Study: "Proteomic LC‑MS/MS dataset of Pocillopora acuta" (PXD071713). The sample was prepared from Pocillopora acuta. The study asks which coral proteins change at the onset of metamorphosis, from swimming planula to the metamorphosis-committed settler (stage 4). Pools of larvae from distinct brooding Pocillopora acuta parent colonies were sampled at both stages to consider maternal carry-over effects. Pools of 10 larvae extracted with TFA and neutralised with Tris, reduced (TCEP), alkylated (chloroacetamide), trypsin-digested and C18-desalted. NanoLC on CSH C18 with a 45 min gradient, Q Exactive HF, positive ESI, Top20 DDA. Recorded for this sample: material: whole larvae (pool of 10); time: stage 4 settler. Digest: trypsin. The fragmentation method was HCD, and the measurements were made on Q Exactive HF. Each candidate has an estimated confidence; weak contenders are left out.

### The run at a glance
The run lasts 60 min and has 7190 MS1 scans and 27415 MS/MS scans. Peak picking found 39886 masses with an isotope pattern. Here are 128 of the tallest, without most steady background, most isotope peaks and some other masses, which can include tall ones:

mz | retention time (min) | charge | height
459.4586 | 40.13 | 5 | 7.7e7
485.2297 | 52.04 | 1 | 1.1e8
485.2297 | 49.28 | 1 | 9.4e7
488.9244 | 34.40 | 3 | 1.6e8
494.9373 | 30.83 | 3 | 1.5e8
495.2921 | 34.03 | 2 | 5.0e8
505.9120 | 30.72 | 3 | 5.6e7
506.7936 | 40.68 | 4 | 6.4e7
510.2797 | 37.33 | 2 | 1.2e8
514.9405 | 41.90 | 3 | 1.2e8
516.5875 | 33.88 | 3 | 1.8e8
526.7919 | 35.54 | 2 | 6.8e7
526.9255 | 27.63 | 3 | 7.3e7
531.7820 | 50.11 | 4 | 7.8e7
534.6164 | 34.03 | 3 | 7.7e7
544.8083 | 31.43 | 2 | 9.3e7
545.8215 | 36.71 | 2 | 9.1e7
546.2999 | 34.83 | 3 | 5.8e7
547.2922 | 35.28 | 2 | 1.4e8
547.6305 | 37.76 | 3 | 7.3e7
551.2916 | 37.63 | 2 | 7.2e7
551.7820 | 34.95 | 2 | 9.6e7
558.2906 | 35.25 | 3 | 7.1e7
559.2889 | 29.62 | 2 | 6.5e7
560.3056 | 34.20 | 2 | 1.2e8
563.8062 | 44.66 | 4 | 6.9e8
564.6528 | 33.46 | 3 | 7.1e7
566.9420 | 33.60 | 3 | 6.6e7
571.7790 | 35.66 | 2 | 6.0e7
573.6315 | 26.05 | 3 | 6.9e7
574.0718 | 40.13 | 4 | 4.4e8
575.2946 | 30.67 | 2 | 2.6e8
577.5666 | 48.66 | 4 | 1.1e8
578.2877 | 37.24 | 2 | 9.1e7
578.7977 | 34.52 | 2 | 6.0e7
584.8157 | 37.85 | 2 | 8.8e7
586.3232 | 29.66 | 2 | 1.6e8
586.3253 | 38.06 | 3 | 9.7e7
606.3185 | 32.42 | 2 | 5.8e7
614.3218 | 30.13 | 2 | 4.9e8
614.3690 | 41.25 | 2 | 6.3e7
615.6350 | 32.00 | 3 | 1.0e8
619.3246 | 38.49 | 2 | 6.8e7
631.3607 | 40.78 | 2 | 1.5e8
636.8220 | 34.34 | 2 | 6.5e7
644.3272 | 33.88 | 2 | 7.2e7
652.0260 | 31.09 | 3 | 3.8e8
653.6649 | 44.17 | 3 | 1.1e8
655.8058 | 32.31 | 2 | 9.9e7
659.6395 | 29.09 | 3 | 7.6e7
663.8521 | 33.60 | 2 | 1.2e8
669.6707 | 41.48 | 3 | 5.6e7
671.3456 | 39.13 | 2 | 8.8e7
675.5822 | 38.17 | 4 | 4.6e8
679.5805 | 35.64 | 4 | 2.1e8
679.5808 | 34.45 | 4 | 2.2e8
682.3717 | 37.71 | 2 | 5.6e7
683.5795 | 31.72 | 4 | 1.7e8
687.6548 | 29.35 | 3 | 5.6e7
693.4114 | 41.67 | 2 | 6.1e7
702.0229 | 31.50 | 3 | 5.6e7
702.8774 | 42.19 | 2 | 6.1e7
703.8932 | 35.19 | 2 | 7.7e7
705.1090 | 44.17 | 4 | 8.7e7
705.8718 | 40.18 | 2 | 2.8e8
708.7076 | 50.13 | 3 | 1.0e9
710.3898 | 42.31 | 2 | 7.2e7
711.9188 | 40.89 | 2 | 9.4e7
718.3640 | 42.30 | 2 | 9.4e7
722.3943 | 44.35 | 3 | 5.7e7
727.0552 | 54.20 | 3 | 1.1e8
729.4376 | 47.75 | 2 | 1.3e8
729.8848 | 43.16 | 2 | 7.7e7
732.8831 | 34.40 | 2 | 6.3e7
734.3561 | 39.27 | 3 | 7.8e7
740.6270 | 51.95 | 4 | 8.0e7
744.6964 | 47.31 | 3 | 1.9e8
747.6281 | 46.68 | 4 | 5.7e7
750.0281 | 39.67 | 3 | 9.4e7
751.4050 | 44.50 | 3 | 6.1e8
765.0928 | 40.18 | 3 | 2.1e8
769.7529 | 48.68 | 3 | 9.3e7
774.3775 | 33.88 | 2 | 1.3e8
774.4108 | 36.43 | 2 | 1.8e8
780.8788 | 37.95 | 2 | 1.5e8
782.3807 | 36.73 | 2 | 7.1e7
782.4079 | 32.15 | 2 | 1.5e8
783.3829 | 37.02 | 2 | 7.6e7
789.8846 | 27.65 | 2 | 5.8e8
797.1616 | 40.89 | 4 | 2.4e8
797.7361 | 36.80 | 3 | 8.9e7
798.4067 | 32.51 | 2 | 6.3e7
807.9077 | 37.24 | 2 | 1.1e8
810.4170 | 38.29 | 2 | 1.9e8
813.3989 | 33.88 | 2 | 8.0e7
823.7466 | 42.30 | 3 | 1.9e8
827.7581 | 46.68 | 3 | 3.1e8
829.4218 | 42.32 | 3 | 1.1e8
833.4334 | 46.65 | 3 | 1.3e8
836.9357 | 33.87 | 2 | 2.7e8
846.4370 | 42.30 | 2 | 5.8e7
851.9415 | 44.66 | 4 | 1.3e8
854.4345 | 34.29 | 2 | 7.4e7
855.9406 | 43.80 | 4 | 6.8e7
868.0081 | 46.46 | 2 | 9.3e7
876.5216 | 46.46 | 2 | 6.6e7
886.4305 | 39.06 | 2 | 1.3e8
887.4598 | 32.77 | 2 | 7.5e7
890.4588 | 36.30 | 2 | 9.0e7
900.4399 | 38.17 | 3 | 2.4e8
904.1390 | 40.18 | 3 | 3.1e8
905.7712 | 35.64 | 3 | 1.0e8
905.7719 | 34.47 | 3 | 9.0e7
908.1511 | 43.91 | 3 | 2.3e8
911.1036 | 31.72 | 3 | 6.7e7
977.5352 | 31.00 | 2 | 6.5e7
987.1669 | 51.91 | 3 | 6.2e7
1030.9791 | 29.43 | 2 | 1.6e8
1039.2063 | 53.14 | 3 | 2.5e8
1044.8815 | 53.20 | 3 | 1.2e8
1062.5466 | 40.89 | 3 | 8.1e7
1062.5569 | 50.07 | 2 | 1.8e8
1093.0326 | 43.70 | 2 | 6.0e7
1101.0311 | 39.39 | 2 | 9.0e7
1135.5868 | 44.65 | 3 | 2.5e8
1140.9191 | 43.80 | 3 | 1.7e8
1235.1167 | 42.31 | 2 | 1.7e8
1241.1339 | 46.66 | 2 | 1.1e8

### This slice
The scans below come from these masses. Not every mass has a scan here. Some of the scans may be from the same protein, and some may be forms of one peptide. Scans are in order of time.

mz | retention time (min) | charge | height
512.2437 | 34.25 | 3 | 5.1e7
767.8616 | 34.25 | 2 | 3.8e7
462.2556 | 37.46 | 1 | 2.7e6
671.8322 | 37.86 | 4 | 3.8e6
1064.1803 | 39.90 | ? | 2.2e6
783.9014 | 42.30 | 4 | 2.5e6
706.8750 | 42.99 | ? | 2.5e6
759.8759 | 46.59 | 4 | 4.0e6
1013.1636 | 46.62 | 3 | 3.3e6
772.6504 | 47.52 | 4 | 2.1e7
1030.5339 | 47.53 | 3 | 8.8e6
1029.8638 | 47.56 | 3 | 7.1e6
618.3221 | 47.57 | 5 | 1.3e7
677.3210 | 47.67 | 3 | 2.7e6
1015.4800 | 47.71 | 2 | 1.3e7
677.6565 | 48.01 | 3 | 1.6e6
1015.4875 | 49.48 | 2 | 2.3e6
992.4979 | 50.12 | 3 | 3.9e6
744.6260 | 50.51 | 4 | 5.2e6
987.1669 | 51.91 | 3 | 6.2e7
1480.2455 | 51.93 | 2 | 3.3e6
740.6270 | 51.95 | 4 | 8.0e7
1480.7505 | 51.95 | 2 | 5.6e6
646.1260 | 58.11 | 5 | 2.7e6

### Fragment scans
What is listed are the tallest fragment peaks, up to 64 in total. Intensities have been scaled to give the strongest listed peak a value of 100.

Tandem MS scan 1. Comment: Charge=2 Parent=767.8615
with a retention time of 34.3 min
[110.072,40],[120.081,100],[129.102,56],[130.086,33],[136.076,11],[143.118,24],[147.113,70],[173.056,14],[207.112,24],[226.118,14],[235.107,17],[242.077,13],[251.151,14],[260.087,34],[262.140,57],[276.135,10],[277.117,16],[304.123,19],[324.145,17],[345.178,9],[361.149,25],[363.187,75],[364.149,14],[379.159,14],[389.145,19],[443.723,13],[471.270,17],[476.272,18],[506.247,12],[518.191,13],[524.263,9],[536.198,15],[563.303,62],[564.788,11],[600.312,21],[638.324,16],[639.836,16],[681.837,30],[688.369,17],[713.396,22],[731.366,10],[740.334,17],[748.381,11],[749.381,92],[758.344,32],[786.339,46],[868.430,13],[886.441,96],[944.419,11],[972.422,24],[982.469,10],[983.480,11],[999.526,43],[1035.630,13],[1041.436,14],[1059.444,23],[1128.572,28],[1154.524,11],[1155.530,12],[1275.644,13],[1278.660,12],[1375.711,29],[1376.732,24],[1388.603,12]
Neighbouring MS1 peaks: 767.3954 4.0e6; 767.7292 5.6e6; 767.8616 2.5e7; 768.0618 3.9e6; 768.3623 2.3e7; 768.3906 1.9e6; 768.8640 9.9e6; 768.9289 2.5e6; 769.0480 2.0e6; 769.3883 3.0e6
What each peak is: 120.081 is immonium F; 886.441 is y(7); 749.381 is y(6); 363.187 is y(3); 147.113 is y(1); 563.303 is y(5); 262.140 is y(2); 129.102 is y(1)-H2O; 786.339 is b(7); 999.526 is y(8); 110.072 is immonium H; 260.087 is b(3); 130.086 is y(1)-NH3; 758.344 is a(7); 681.837 is y(11)(2+); 1128.572 is y(9); 972.422 is b(8); 207.112 is int(SF-CO); 1059.444 is b(9); 389.145 is b(4)-H2O; 476.272 is y(4); 324.145 is int(HW); 235.107 is int(SF); 638.324 is y(10)(2+); 277.117 is int(FE); 536.198 is b(5); 251.151 is int(LH); 173.056 is b(2); 1041.436 is b(9)-H2O; 364.149 is int(SFE); 868.430 is y(7)-H2O; 1275.644 is y(10); 443.723 is y(7)(2+); 518.191 is b(5)-H2O; 242.077 is b(3)-H2O; 1388.603 is b(12); 1155.530 is b(10)-H2O M+1; 1154.524 is b(10)-H2O; 944.419 is a(8); 564.788 is y(9)(2+); 731.366 is y(6)-H2O; 524.263 is int(LHWS); 345.178 is y(3)-H2O
Assignment: GDSFELHWSITDK
Confidence: very high
Close rivals: none close

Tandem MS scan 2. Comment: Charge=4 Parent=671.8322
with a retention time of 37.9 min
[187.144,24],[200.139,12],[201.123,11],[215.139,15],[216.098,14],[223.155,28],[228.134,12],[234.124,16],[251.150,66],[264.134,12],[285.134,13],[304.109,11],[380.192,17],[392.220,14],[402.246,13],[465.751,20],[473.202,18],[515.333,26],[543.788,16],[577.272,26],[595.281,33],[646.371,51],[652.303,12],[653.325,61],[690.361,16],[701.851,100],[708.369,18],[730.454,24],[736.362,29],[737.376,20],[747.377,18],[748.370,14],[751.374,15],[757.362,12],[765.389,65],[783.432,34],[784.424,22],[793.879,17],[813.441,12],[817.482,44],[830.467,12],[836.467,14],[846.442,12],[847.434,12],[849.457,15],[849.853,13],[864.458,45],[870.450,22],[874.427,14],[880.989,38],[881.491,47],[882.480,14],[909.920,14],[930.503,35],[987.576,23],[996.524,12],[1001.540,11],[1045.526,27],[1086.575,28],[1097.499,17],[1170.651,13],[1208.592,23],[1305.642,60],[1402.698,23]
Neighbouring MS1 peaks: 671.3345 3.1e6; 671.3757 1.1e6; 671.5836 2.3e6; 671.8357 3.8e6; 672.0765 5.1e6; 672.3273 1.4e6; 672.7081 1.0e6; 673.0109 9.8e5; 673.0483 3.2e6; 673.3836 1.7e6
What each peak is: 251.150 is b(2); 765.389 is b(7); 653.325 is y(10)(2+); 1305.642 is y(10); 646.371 is y(5); 864.458 is b(8); 930.503 is y(7); 783.432 is y(6); 595.281 is b(5); 223.155 is a(2); 1045.526 is y(8); 515.333 is y(4); 577.272 is b(5)-H2O; 187.144 is int(TI-CO); 1208.592 is y(9); 465.751 is y(7)(2+); 708.369 is b(6); 747.377 is b(7)-H2O; 380.192 is b(3); 690.361 is b(6)-H2O; 215.139 is int(TI); 392.220 is y(6)(2+); 836.467 is a(8); 748.370 is b(7)-NH3; 216.098 is int(NT); 285.134 is int(FH); 402.246 is y(3); 846.442 is b(8)-H2O; 200.139 is int(LN-CO); 228.134 is int(LN); 847.434 is b(8)-NH3; 201.123 is int(VT)
Assignment: LHENTIGVVTNSP(+15.99)PYDFHMLNLR at M+1
Confidence: high
Close rivals: none close

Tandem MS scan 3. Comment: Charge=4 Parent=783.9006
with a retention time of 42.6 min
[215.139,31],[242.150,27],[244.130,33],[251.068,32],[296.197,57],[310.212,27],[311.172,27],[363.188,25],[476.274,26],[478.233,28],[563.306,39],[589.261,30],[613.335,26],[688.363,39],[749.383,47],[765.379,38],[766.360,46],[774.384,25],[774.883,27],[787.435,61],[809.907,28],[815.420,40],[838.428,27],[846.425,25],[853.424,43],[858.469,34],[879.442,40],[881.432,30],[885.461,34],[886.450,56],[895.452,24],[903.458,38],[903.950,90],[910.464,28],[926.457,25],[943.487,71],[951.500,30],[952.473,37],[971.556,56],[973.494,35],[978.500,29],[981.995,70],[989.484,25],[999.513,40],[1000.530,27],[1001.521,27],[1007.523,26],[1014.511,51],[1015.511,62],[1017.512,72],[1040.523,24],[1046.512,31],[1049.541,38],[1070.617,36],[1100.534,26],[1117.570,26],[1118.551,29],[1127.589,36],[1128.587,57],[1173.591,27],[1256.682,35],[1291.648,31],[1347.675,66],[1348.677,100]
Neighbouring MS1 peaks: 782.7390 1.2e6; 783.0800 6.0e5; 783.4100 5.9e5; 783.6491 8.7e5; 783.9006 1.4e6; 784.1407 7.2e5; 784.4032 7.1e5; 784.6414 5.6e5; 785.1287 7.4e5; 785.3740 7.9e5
What each peak is: 1015.511 is y(17)(2+); 787.435 is b(7); 1128.587 is y(9); 886.450 is y(7); 749.383 is y(6); 815.420 is y(20)(3+); 999.513 is y(8); 563.306 is y(5); 688.363 is b(6); 885.461 is y(22)(3+); 244.130 is b(2); 478.233 is b(4); 310.212 is int(PLV); 476.274 is y(4); 363.188 is y(3)
Assignment: KDSFPLVWEQ(+0.98)PLKGETFELHWSITDK at M+1
Confidence: low
Close rivals: KDSFPLVWEQPLKGETFELHWSITDK at M+2 (low)

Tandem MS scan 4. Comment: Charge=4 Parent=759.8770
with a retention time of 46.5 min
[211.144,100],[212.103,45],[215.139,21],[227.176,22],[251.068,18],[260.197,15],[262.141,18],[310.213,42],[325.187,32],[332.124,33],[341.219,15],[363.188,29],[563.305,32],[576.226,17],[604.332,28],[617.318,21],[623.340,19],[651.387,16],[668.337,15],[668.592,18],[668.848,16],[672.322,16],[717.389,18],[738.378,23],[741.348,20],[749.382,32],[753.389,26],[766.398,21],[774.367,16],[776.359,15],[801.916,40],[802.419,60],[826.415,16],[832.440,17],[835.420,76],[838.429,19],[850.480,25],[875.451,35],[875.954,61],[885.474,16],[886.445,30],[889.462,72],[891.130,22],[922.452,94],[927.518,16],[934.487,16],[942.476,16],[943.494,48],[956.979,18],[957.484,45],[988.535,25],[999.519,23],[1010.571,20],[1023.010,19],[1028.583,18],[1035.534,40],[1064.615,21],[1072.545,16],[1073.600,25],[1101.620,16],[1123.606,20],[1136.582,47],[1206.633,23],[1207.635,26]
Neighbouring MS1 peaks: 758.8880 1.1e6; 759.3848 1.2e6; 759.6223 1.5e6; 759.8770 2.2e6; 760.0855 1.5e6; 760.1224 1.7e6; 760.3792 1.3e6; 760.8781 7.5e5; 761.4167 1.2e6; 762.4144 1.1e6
What each peak is: 943.494 is y(16)(2+); 332.124 is b(3)-H2O; 563.305 is y(5); 749.382 is y(6); 886.445 is y(7); 363.188 is y(3); 999.519 is y(8); 838.429 is y(14)(2+); 262.141 is y(2); 774.367 is y(13)(2+); 934.487 is y(16)-H2O(2+)
Assignment: DSFPLM(+15.99)WEQPLKGNTFELHWSITDK at M+1
Confidence: moderate
Close rivals: DSFPLMW(+15.99)EQPLKGNTFELHWSITDK at M+1 (very low)

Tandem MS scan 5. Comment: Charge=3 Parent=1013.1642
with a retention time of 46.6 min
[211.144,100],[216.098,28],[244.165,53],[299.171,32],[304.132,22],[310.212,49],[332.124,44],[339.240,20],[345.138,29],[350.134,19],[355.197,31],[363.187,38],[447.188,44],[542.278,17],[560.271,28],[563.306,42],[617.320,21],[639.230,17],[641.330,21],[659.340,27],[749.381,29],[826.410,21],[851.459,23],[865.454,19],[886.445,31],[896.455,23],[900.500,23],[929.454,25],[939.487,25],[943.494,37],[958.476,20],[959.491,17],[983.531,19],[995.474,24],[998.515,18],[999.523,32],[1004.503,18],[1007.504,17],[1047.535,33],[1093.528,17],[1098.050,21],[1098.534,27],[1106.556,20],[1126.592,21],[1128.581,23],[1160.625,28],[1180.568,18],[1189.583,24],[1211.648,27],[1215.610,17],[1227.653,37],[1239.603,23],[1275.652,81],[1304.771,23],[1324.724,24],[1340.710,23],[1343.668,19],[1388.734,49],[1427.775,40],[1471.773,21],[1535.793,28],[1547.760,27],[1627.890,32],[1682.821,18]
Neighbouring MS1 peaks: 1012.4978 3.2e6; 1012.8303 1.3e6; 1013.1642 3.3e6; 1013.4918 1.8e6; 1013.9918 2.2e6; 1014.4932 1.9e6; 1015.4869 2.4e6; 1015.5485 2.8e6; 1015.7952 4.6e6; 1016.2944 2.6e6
What each peak is: 1275.652 is y(10); 332.124 is b(3)-H2O; 447.188 is b(4); 563.306 is y(5); 363.187 is y(3); 943.494 is y(16)(2+); 999.523 is y(8); 886.445 is y(7); 749.381 is y(6); 560.271 is b(5); 1547.760 is y(13); 1128.581 is y(9); 339.240 is int(PLK); 350.134 is b(3); 1343.668 is y(22)(2+); 998.515 is y(17)-H2O(2+)
Assignment: DSFPLM(+15.99)WEQPLKGNTFELHWSITDK at M+2
Confidence: high
Close rivals: DSFPLMW(+15.99)EQPLKGNTFELHWSITDK at M+2 (very low)

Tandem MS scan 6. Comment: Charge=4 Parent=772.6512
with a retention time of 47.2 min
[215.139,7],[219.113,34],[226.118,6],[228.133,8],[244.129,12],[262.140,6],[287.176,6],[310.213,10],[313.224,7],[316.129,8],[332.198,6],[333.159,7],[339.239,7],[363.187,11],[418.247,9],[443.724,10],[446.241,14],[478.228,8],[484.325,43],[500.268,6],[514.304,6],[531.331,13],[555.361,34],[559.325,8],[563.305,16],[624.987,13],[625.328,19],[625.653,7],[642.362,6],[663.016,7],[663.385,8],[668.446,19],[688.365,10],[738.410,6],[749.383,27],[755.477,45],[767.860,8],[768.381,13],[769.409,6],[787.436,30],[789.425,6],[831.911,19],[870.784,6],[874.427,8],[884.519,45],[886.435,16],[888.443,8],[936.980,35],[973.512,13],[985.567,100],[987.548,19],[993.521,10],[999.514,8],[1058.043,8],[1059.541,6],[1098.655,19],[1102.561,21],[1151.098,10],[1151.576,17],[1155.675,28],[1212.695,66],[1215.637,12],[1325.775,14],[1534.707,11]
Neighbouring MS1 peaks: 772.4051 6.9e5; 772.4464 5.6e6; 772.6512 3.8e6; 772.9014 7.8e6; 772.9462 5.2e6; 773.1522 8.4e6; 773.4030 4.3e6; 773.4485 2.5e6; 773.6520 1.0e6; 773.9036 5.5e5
Against scan 1, the neutral mass is about 1552.87 Da heavier. Recurring here: that scan's y(2), y(3), y(5), y(6), y(7), y(7)(2+) and y(8).
What each peak is: 936.980 is y(16)(2+); 787.436 is b(7); 749.383 is y(6); 1102.561 is b(9); 831.911 is y(14)(2+); 563.305 is y(5); 886.435 is y(7); 624.987 is y(16)(3+); 973.512 is b(8); 1215.637 is b(10); 244.129 is b(2); 363.187 is y(3); 1534.707 is y(13); 993.521 is y(17)(2+); 310.213 is int(PLV); 688.365 is b(6); 443.724 is y(7)(2+); 888.443 is y(15)(2+); 999.514 is y(8); 767.860 is y(13)(2+); 1058.043 is y(18)(2+); 478.228 is b(4); 339.239 is int(PLK); 870.784 is y(22)(3+); 226.118 is b(2)-H2O; 262.140 is y(2); 500.268 is y(8)(2+)
Assignment: KDSFPLVWELPLKGDSFELHWSITDK
Confidence: very high
Close rivals: none close
Likely co-fragmented peptide: FALGGLTESLAPVLR, 2+, precursor 772.45. Ions: 219.113 is b(2); 332.198 is b(3); 446.241 is b(5); 484.325 is y(4); 555.361 is y(5); 559.325 is b(6); 668.446 is y(6); 755.477 is y(7); 884.519 is y(8); 985.567 is y(9); 1098.655 is y(10); 1155.675 is y(11); 1212.695 is y(12); 1325.775 is y(13)

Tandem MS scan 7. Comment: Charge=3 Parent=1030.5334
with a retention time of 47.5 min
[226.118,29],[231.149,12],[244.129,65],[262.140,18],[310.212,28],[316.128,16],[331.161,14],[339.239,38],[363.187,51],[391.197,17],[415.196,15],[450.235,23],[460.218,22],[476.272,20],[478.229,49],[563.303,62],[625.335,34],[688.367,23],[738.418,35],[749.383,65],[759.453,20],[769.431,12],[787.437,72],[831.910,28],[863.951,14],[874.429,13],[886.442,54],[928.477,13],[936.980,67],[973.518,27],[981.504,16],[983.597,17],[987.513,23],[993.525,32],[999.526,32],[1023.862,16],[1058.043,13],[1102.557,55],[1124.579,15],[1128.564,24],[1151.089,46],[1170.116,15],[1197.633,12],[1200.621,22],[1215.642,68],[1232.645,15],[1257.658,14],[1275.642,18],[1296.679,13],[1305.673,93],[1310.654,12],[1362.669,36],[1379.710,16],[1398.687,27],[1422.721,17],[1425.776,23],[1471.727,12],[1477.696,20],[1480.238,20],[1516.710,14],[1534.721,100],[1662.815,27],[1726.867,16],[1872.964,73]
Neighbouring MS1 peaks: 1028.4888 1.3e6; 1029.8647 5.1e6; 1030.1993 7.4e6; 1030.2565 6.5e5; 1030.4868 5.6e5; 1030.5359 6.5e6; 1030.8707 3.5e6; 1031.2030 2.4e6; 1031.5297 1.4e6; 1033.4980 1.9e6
What each peak is: 1534.721 is y(13); 1305.673 is y(22)(2+); 1872.964 is y(16); 787.437 is b(7); 1215.642 is b(10); 936.980 is y(16)(2+); 749.383 is y(6); 244.129 is b(2); 563.303 is y(5); 1102.557 is b(9); 886.442 is y(7); 363.187 is y(3); 478.229 is b(4); 1151.089 is y(19)(2+); 339.239 is int(PLK); 1362.669 is y(11); 738.418 is int(PLVWEL); 625.335 is int(PLVWE); 999.526 is y(8); 993.525 is y(17)(2+); 226.118 is b(2)-H2O; 310.212 is int(PLV); 831.910 is y(14)(2+); 973.518 is b(8); 1662.815 is y(14); 1128.564 is y(9); 450.235 is a(4); 688.367 is b(6); 1425.776 is b(12); 460.218 is b(4)-H2O; 1200.621 is y(20)(2+); 1480.238 is y(25)(2+); 1477.696 is y(12); 476.272 is y(4); 1275.642 is y(10); 262.140 is y(2); 316.128 is int(WE); 1023.862 is parent-H2O(3+); 415.196 is int(VWE); 1170.116 is b(20)(2+); 331.161 is b(3); 1516.710 is y(13)-H2O; 1058.043 is y(18)(2+); 1296.679 is y(22)-H2O(2+); 1197.633 is b(10)-H2O; 769.431 is b(7)-H2O; 1471.727 is y(25)-NH3(2+)
Assignment: KDSFPLVWELPLKGDSFELHWSITDK at M+2
Confidence: very high
Close rivals: none close

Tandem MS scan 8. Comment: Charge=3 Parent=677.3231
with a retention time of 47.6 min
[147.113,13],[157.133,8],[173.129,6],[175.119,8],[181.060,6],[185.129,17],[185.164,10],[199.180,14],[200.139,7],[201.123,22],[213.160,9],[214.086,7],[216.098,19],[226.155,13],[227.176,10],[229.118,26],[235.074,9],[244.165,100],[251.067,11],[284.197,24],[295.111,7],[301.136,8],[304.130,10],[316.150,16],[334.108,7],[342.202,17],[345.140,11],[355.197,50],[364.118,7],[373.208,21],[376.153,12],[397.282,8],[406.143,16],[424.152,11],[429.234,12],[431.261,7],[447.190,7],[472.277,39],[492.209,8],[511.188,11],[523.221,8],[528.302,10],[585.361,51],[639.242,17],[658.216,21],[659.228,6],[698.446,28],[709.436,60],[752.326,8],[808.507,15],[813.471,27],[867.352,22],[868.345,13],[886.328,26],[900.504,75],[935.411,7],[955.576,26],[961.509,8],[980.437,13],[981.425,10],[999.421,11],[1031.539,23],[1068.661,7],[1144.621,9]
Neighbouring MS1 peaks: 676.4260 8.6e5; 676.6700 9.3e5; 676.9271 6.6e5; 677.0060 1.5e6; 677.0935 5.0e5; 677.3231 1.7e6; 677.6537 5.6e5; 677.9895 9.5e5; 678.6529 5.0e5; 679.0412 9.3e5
What each peak is: 244.165 is y(2); 900.504 is y(8); 585.361 is y(5); 355.197 is y(3)-H2O; 472.277 is y(4); 698.446 is y(6); 813.471 is y(7); 229.118 is int(ID); 886.328 is b(7); 1031.539 is y(9); 201.123 is int(ID-CO); 373.208 is y(3); 658.216 is b(5); 342.202 is int(IDL); 406.143 is int(EYM-H2O); 316.150 is int(SDI); 199.180 is int(II-CO); 226.155 is y(2)-H2O; 147.113 is y(1); 429.234 is int(SDII); 424.152 is int(EYM); 999.421 is b(8); 185.164 is int(IV-CO); 227.176 is int(II); 213.160 is int(IV); 1144.621 is y(10); 235.074 is b(2); 523.221 is int(YMID); 364.118 is b(3); 935.411 is b(8)-CH4SO; 447.190 is int(DLMS); 334.108 is int(MSD); 295.111 is int(YM)
Assignment: SM(+15.99)EYMIDLMSDIIVEPK
Confidence: high
Close rivals: SMEYM(+15.99)IDLMSDIIVEPK (very low)

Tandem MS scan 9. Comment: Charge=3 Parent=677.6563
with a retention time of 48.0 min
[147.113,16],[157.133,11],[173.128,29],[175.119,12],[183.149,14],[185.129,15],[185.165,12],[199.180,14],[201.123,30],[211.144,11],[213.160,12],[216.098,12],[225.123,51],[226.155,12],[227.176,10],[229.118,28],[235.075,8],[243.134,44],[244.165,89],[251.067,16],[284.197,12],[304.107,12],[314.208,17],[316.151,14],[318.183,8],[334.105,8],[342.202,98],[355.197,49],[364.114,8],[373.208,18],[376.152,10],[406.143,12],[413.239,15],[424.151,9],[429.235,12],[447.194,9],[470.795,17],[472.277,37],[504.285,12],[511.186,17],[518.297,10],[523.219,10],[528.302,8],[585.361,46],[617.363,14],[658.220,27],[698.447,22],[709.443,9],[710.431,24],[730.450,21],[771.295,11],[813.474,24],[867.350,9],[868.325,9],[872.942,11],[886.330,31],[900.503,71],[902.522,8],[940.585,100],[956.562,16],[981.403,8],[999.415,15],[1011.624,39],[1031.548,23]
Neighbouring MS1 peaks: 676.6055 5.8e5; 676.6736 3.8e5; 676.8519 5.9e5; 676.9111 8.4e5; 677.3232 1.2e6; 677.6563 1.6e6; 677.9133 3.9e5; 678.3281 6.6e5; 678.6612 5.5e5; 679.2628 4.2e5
What each peak is: 342.202 is int(IDL); 244.165 is y(2); 900.503 is y(8); 355.197 is y(3)-H2O; 585.361 is y(5); 472.277 is y(4); 886.330 is b(7); 658.220 is b(5); 813.474 is y(7); 1031.548 is y(9); 698.447 is y(6); 373.208 is y(3); 147.113 is y(1); 999.415 is b(8); 316.151 is int(SDI); 429.235 is int(SDII); 406.143 is int(EYM-H2O); 226.155 is y(2)-H2O; 523.219 is int(YMID); 868.325 is b(7)-H2O; 424.151 is int(EYM); 447.194 is int(DLMS); 334.105 is int(MSD); 235.075 is b(2); 364.114 is b(3); 981.403 is b(8)-H2O
Assignment: SM(+15.99)EYMIDLMSDIIVEPK at M+1
Confidence: moderate
Close rivals: SMEYM(+15.99)IDLMSDIIVEPK at M+1 (very low)

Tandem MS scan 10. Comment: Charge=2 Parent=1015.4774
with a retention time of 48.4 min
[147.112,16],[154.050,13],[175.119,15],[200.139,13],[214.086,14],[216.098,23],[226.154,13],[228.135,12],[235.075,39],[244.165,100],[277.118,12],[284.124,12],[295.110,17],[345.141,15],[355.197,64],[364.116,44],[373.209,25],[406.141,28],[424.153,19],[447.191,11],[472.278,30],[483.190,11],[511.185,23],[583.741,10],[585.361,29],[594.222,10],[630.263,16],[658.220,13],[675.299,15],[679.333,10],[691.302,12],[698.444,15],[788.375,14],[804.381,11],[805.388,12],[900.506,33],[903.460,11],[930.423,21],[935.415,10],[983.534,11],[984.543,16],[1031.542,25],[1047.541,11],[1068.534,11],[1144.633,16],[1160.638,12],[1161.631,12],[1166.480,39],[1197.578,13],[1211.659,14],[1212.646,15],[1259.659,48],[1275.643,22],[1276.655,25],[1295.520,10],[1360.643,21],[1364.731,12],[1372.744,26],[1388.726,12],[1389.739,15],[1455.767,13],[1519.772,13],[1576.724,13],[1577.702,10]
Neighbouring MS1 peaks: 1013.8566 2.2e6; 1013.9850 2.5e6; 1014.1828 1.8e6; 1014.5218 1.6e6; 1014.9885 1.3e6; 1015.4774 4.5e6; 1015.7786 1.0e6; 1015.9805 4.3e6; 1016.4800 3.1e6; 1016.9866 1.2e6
Same neutral mass as scan 8, in a different charge state. Shared peaks include that scan's y(2), y(3), y(4), y(5), y(6), y(8), y(9) and y(10).
What each peak is: 244.165 is y(2); 355.197 is y(3)-H2O; 1259.659 is y(11); 364.116 is b(3); 235.075 is b(2); 900.506 is y(8); 472.278 is y(4); 585.361 is y(5); 406.141 is int(EYM-H2O); 1372.744 is y(12); 373.209 is y(3); 1031.542 is y(9); 424.153 is int(EYM); 295.110 is int(YM); 1144.633 is y(10); 147.112 is y(1); 698.444 is y(6); 226.154 is y(2)-H2O; 658.220 is b(5); 447.191 is int(DLMS); 594.222 is b(5)-CH4SO; 935.415 is b(8)-CH4SO
Assignment: SM(+15.99)EYMIDLMSDIIVEPK
Confidence: high
Close rivals: SMEYM(+15.99)IDLMSDIIVEPK (very low)

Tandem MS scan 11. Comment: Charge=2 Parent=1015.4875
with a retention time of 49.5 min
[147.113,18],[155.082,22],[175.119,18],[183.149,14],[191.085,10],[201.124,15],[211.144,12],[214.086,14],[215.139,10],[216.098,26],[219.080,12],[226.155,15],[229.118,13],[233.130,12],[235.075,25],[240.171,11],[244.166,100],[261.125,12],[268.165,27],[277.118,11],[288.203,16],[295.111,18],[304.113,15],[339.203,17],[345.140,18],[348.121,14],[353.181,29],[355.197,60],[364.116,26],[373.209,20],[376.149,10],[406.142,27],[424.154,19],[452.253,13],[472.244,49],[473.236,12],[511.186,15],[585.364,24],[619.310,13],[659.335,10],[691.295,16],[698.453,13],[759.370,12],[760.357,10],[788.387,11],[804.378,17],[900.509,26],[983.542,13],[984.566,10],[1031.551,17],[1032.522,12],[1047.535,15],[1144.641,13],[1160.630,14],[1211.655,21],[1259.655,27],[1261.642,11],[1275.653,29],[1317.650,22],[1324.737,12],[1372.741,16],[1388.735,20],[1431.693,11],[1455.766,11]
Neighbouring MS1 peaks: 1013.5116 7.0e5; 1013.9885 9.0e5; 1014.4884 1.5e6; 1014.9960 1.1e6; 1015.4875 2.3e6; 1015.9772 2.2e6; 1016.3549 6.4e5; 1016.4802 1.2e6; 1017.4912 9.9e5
The same neutral mass as scan 8, in a different charge state, but 2 min later. A modification may sit on another residue here, which would move the fragments between the two sites. The peaks in common include scan 8's y(1), y(2), y(3), y(5), y(6) and y(8).
What each peak is: 244.166 is y(2); 355.197 is y(3)-H2O; 1275.653 is y(11); 406.142 is int(MEY-H2O); 900.509 is y(8); 585.364 is y(5); 1211.655 is y(11)-CH4SO; 1388.735 is y(12); 373.209 is y(3); 424.154 is int(MEY); 147.113 is y(1); 1047.535 is y(9); 511.186 is b(4); 226.155 is y(2)-H2O; 1160.630 is y(10); 348.121 is b(3); 983.542 is y(9)-CH4SO; 698.453 is y(6); 1324.737 is y(12)-CH4SO; 219.080 is b(2); 191.085 is a(2)
Assignment: SMEYMIDLM(+15.99)SDIIVEPK
Confidence: moderate
Close rivals: SMEYM(+15.99)IDLMSDIIVEPK (very low)

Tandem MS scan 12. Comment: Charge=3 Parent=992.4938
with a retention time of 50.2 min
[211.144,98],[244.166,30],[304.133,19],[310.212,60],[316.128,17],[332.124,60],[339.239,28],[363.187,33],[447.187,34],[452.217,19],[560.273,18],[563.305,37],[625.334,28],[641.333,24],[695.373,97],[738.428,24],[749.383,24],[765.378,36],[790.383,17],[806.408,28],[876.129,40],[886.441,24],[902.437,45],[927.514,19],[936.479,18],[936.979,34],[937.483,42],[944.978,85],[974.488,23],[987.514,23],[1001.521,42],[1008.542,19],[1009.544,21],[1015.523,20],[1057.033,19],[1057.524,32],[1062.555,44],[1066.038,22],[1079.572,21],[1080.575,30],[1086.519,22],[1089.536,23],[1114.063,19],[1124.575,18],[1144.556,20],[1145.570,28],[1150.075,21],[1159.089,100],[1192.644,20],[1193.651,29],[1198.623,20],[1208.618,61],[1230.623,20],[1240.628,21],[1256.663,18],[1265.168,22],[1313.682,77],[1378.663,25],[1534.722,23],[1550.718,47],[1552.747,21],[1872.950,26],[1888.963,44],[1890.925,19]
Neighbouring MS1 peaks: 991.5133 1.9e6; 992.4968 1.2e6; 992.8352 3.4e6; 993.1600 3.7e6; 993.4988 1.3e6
What each peak is: 1159.089 is y(19)(2+); 211.144 is int(PL); 944.978 is y(16)(2+); 1313.682 is y(22)(2+); 1208.618 is y(20)(2+); 332.124 is b(3)-H2O; 310.212 is int(PLV); 1550.718 is y(13); 902.437 is y(7); 1888.963 is y(16); 1001.521 is y(17)(2+); 876.129 is y(22)(3+); 563.305 is y(5); 765.378 is y(6); 447.187 is b(4); 363.187 is y(3); 1057.524 is y(18)-NH3(2+); 625.334 is int(PLVWE); 339.239 is int(PLK); 1378.663 is y(11); 641.333 is b(6)-H2O; 1265.168 is y(21)(2+); 1066.038 is y(18)(2+); 1150.075 is y(19)-H2O(2+); 1144.556 is y(9); 1015.523 is y(8); 1057.033 is y(18)-H2O(2+); 560.273 is b(5); 316.128 is int(WE)
Assignment: DSFPLVWELPLKGDSFELHW(+15.99)SITDK
Confidence: low
Close rivals: DSFPLVWELPLKGDSFELH(+15.99)WSITDK (very low)

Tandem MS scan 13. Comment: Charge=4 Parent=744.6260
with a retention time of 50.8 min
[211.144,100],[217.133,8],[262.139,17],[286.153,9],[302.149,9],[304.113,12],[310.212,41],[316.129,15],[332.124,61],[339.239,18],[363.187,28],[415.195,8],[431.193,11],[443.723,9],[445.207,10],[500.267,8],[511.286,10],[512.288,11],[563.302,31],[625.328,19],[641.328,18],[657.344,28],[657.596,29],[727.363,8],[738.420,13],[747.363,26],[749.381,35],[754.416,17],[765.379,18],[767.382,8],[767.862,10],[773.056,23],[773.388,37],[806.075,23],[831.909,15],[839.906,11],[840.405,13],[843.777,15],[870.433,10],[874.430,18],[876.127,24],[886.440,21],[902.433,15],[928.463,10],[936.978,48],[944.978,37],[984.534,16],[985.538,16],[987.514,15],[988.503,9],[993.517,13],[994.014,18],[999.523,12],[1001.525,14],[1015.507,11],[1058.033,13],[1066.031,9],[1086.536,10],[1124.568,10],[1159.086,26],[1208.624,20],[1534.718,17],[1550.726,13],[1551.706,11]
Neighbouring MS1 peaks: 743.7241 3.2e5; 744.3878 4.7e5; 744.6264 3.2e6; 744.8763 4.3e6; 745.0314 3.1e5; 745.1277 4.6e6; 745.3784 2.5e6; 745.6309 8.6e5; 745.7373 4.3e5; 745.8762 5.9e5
What each peak is: none made
Assignment: unassigned

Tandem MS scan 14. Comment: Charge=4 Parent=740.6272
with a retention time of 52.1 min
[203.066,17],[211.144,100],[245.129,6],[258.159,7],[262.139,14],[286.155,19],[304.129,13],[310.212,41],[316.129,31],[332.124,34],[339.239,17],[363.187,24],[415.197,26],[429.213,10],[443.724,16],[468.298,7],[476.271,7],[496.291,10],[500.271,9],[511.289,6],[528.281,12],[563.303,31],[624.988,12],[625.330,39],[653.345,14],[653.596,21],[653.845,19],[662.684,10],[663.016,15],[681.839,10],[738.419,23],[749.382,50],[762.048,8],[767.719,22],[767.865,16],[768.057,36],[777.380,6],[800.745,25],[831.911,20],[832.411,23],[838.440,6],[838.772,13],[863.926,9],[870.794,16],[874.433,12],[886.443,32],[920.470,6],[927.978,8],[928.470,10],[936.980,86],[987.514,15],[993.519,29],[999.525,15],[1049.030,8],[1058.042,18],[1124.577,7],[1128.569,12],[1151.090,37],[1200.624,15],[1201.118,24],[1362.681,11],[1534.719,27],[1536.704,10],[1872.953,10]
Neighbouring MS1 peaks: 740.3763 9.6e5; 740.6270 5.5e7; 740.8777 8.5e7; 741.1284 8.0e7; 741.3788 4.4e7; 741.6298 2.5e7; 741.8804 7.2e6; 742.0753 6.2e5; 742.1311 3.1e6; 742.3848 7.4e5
Relative to scan 6, the neutral mass is about 128.10 Da lighter. Recurring here: that scan's y(13), y(13)(2+), y(14)(2+), y(16)(2+), y(16)(3+), y(17)(2+), y(18)(2+) and y(22)(3+).
What each peak is: 211.144 is int(PL); 936.980 is y(16)(2+); 749.382 is y(6); 310.212 is int(PLV); 1151.090 is y(19)(2+); 768.057 is y(19)(3+) M+1; 332.124 is b(3)-H2O; 886.443 is y(7); 316.129 is int(WE); 563.303 is y(5); 993.519 is y(17)(2+); 1534.719 is y(13); 415.197 is int(VWE); 800.745 is y(20)(3+); 1201.118 is y(20)(2+) M+1; 363.187 is y(3); 738.419 is int(PLVWEL); 832.411 is y(14)(2+) M+1; 767.719 is y(19)(3+); 653.596 is y(22)(4+) M+1; 831.911 is y(14)(2+); 286.155 is int(VW); 653.845 is y(22)(4+) M+2; 1058.042 is y(18)(2+); 339.239 is int(PLK); 203.066 is b(2); 870.794 is y(22)(3+); 443.724 is y(7)(2+); 767.865 is y(13)(2+); 663.016 is y(17)(3+) M+1; 1200.624 is y(20)(2+); 999.525 is y(8); 262.139 is y(2); 653.345 is y(22)(4+); 838.772 is y(21)(3+) M+1; 624.988 is y(16)(3+); 528.281 is int(LVWE); 1128.569 is y(9); 1362.681 is y(11); 928.470 is y(16)-NH3(2+); 662.684 is y(17)(3+); 496.291 is int(PLVW); 681.839 is y(11)(2+); 1872.953 is y(16); 429.213 is int(WEL); 500.271 is y(8)(2+); 927.978 is y(16)-H2O(2+); 1049.030 is y(18)-H2O(2+); 476.271 is y(4); 258.159 is int(VW-CO); 838.440 is y(21)(3+); 511.289 is int(PLKGD); 245.129 is int(FP)
Assignment: DSFPLVWELPLKGDSFELHWSITDK
Confidence: very high
Close rivals: none close

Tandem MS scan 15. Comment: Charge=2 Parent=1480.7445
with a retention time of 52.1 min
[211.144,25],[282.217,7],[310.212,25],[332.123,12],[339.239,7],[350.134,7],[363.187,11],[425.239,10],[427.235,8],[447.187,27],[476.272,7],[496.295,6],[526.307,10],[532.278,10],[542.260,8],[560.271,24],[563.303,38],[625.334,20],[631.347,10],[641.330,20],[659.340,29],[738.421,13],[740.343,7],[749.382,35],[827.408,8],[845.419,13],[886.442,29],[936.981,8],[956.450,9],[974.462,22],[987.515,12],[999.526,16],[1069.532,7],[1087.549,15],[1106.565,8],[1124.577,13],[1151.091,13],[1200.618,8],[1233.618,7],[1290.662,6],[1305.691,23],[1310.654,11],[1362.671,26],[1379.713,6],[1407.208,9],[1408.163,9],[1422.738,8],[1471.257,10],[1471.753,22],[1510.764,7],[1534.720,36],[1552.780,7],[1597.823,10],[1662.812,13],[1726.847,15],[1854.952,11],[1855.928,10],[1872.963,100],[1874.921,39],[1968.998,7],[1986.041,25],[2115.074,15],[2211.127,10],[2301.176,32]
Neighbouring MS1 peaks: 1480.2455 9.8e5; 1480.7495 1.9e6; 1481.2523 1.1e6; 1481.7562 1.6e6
What each peak is: 1872.963 is y(16); 563.303 is y(5); 1534.720 is y(13); 749.382 is y(6); 2301.176 is y(19); 886.442 is y(7); 659.340 is b(6); 447.187 is b(4); 1362.671 is y(11); 310.212 is int(PLV); 211.144 is int(PL); 1986.041 is y(17); 560.271 is b(5); 1305.691 is y(22)(2+); 974.462 is b(8); 1471.753 is parent-H2O(2+) M+1; 625.334 is int(PLVWE); 641.330 is b(6)-H2O; 999.526 is y(8); 2115.074 is y(18); 1087.549 is b(9); 738.421 is int(PLVWEL); 1151.091 is y(19)(2+); 845.419 is b(7); 1662.812 is y(14); 332.123 is b(3)-H2O; 1854.952 is y(16)-H2O; 363.187 is y(3); 1855.928 is y(16)-NH3; 631.347 is a(6); 1597.823 is b(14); 532.278 is a(5); 1471.257 is parent-H2O(2+); 2211.127 is b(19); 1407.208 is b(24)(2+); 956.450 is b(8)-H2O; 936.981 is y(16)(2+); 542.260 is b(5)-H2O; 1422.738 is y(24)(2+); 1200.618 is y(20)(2+); 827.408 is b(7)-H2O; 476.272 is y(4); 350.134 is b(3); 1233.618 is b(21)-H2O(2+); 339.239 is int(PLK); 1069.532 is b(9)-H2O; 1968.998 is y(17)-NH3; 496.295 is int(PLVW)
Assignment: DSFPLVWELPLKGDSFELHWSITDK at M+1
Confidence: very high
Close rivals: none close

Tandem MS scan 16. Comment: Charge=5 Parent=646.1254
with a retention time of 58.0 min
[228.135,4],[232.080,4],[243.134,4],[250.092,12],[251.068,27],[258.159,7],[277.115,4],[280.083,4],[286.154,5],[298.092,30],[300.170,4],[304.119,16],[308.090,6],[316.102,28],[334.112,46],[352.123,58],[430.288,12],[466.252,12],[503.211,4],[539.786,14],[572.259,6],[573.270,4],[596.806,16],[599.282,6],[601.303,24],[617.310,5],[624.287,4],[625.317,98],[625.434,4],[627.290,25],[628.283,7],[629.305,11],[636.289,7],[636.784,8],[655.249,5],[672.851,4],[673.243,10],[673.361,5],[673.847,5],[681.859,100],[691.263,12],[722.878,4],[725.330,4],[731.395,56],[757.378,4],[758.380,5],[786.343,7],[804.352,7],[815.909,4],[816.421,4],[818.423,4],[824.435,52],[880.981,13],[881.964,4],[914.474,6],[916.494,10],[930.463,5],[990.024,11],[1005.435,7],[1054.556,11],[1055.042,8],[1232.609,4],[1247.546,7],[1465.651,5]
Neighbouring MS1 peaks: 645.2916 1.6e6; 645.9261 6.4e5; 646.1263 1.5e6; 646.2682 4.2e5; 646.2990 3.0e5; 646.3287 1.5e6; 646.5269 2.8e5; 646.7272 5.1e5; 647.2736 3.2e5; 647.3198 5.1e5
What each peak is: 681.859 is y(12)(2+); 625.317 is y(11)(2+); 731.395 is y(13)(2+); 824.435 is y(14)(2+); 596.806 is y(10)(2+); 539.786 is y(9)(2+); 880.981 is y(15)(2+); 466.252 is y(8)(2+); 691.263 is b(6); 430.288 is y(3); 990.024 is y(17)(2+); 1054.556 is y(18)(2+); 916.494 is y(16)(2+); 258.159 is int(WV-CO); 786.343 is b(7)-H2O; 804.352 is b(7); 1005.435 is b(9); 1247.546 is b(11); 914.474 is y(8)-NH3; 286.154 is int(WV); 1465.651 is b(13); 624.287 is b(11)(2+); 228.135 is int(NL); 243.134 is int(LE); 1232.609 is y(11)-NH3; 815.909 is y(14)-NH3(2+); 300.170 is int(IW); 503.211 is b(9)(2+); 672.851 is y(12)-H2O(2+); 722.878 is y(13)-NH3(2+)
Assignment: EKC(+57.02)DSAISNLEFAIWVLGNFGTVEDVRR at M+1
Confidence: very high
Close rivals: none close

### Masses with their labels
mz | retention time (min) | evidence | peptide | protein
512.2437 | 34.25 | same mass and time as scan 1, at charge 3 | GDSFELHWSITDK | a variant or close relative of Choloylglycine hydrolase/NAAA C-terminal domain-containing protein (A0AAU9XLW7)
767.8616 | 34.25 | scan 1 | GDSFELHWSITDK | a variant or close relative of Choloylglycine hydrolase/NAAA C-terminal domain-containing protein (A0AAU9XLW7)
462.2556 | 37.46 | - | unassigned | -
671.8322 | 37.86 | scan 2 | LHENTIGVVTNSP(+15.99)PYDFHMLNLR at M+1 | a variant or close relative of Choloylglycine hydrolase/NAAA C-terminal domain-containing protein (A0AAU9XLW7)
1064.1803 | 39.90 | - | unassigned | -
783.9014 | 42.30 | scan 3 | KDSFPLVWEQ(+0.98)PLKGETFELHWSITDK at M+1 (uncertain) | a variant or close relative of Choloylglycine hydrolase/NAAA C-terminal domain-containing protein (A0AAU9XLW7)
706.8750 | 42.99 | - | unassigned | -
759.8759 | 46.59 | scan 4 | DSFPLM(+15.99)WEQPLKGNTFELHWSITDK at M+1 (site uncertain) | a variant or close relative of Choloylglycine hydrolase/NAAA C-terminal domain-containing protein (A0AAU9XLW7)
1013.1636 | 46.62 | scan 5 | DSFPLM(+15.99)WEQPLKGNTFELHWSITDK at M+2 (site uncertain) | a variant or close relative of Choloylglycine hydrolase/NAAA C-terminal domain-containing protein (A0AAU9XLW7)
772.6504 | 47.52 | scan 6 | KDSFPLVWELPLKGDSFELHWSITDK | a variant or close relative of Choloylglycine hydrolase/NAAA C-terminal domain-containing protein (A0AAU9XLW7)
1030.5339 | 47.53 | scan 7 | KDSFPLVWELPLKGDSFELHWSITDK at M+2 | a variant or close relative of Choloylglycine hydrolase/NAAA C-terminal domain-containing protein (A0AAU9XLW7)
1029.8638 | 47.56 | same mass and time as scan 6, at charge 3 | KDSFPLVWELPLKGDSFELHWSITDK | a variant or close relative of Choloylglycine hydrolase/NAAA C-terminal domain-containing protein (A0AAU9XLW7)
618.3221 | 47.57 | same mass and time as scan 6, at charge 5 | KDSFPLVWELPLKGDSFELHWSITDK | a variant or close relative of Choloylglycine hydrolase/NAAA C-terminal domain-containing protein (A0AAU9XLW7)
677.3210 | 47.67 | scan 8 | SM(+15.99)EYMIDLMSDIIVEPK (site uncertain) | a variant or close relative of Choloylglycine hydrolase/NAAA C-terminal domain-containing protein (A0AAU9XLW7)
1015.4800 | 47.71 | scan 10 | SM(+15.99)EYMIDLMSDIIVEPK (site uncertain) | a variant or close relative of Choloylglycine hydrolase/NAAA C-terminal domain-containing protein (A0AAU9XLW7)
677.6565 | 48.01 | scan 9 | SM(+15.99)EYMIDLMSDIIVEPK at M+1 (site uncertain) | a variant or close relative of Choloylglycine hydrolase/NAAA C-terminal domain-containing protein (A0AAU9XLW7)
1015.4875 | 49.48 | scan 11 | SMEYMIDLM(+15.99)SDIIVEPK (site uncertain) | a variant or close relative of Choloylglycine hydrolase/NAAA C-terminal domain-containing protein (A0AAU9XLW7)
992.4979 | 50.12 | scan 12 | DSFPLVWELPLKGDSFELHW(+15.99)SITDK (uncertain) | a variant or close relative of Choloylglycine hydrolase/NAAA C-terminal domain-containing protein (A0AAU9XLW7), if the peptide is right
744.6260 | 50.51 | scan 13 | unassigned | -
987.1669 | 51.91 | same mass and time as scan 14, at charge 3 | DSFPLVWELPLKGDSFELHWSITDK | a variant or close relative of Choloylglycine hydrolase/NAAA C-terminal domain-containing protein (A0AAU9XLW7)
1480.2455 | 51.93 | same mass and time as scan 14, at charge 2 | DSFPLVWELPLKGDSFELHWSITDK | a variant or close relative of Choloylglycine hydrolase/NAAA C-terminal domain-containing protein (A0AAU9XLW7)
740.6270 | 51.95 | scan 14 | DSFPLVWELPLKGDSFELHWSITDK | a variant or close relative of Choloylglycine hydrolase/NAAA C-terminal domain-containing protein (A0AAU9XLW7)
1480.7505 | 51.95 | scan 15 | DSFPLVWELPLKGDSFELHWSITDK at M+1 | a variant or close relative of Choloylglycine hydrolase/NAAA C-terminal domain-containing protein (A0AAU9XLW7)
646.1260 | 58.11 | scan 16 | EKC(+57.02)DSAISNLEFAIWVLGNFGTVEDVRR at M+1 | a variant or close relative of Choloylglycine hydrolase/NAAA C-terminal domain-containing protein (A0AAU9XLW7)

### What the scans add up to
- Scans 1, 2, 3, 4, 5, 6, 7, 8, 9, 10, 11, 14, 15 and 16: 8 peptides of Choloylglycine hydrolase/NAAA C-terminal domain-containing protein (PMEA_00025238, A0AAU9XLW7, Pocillopora meandrina) or of its close relatives. Scan 12 may belong here too.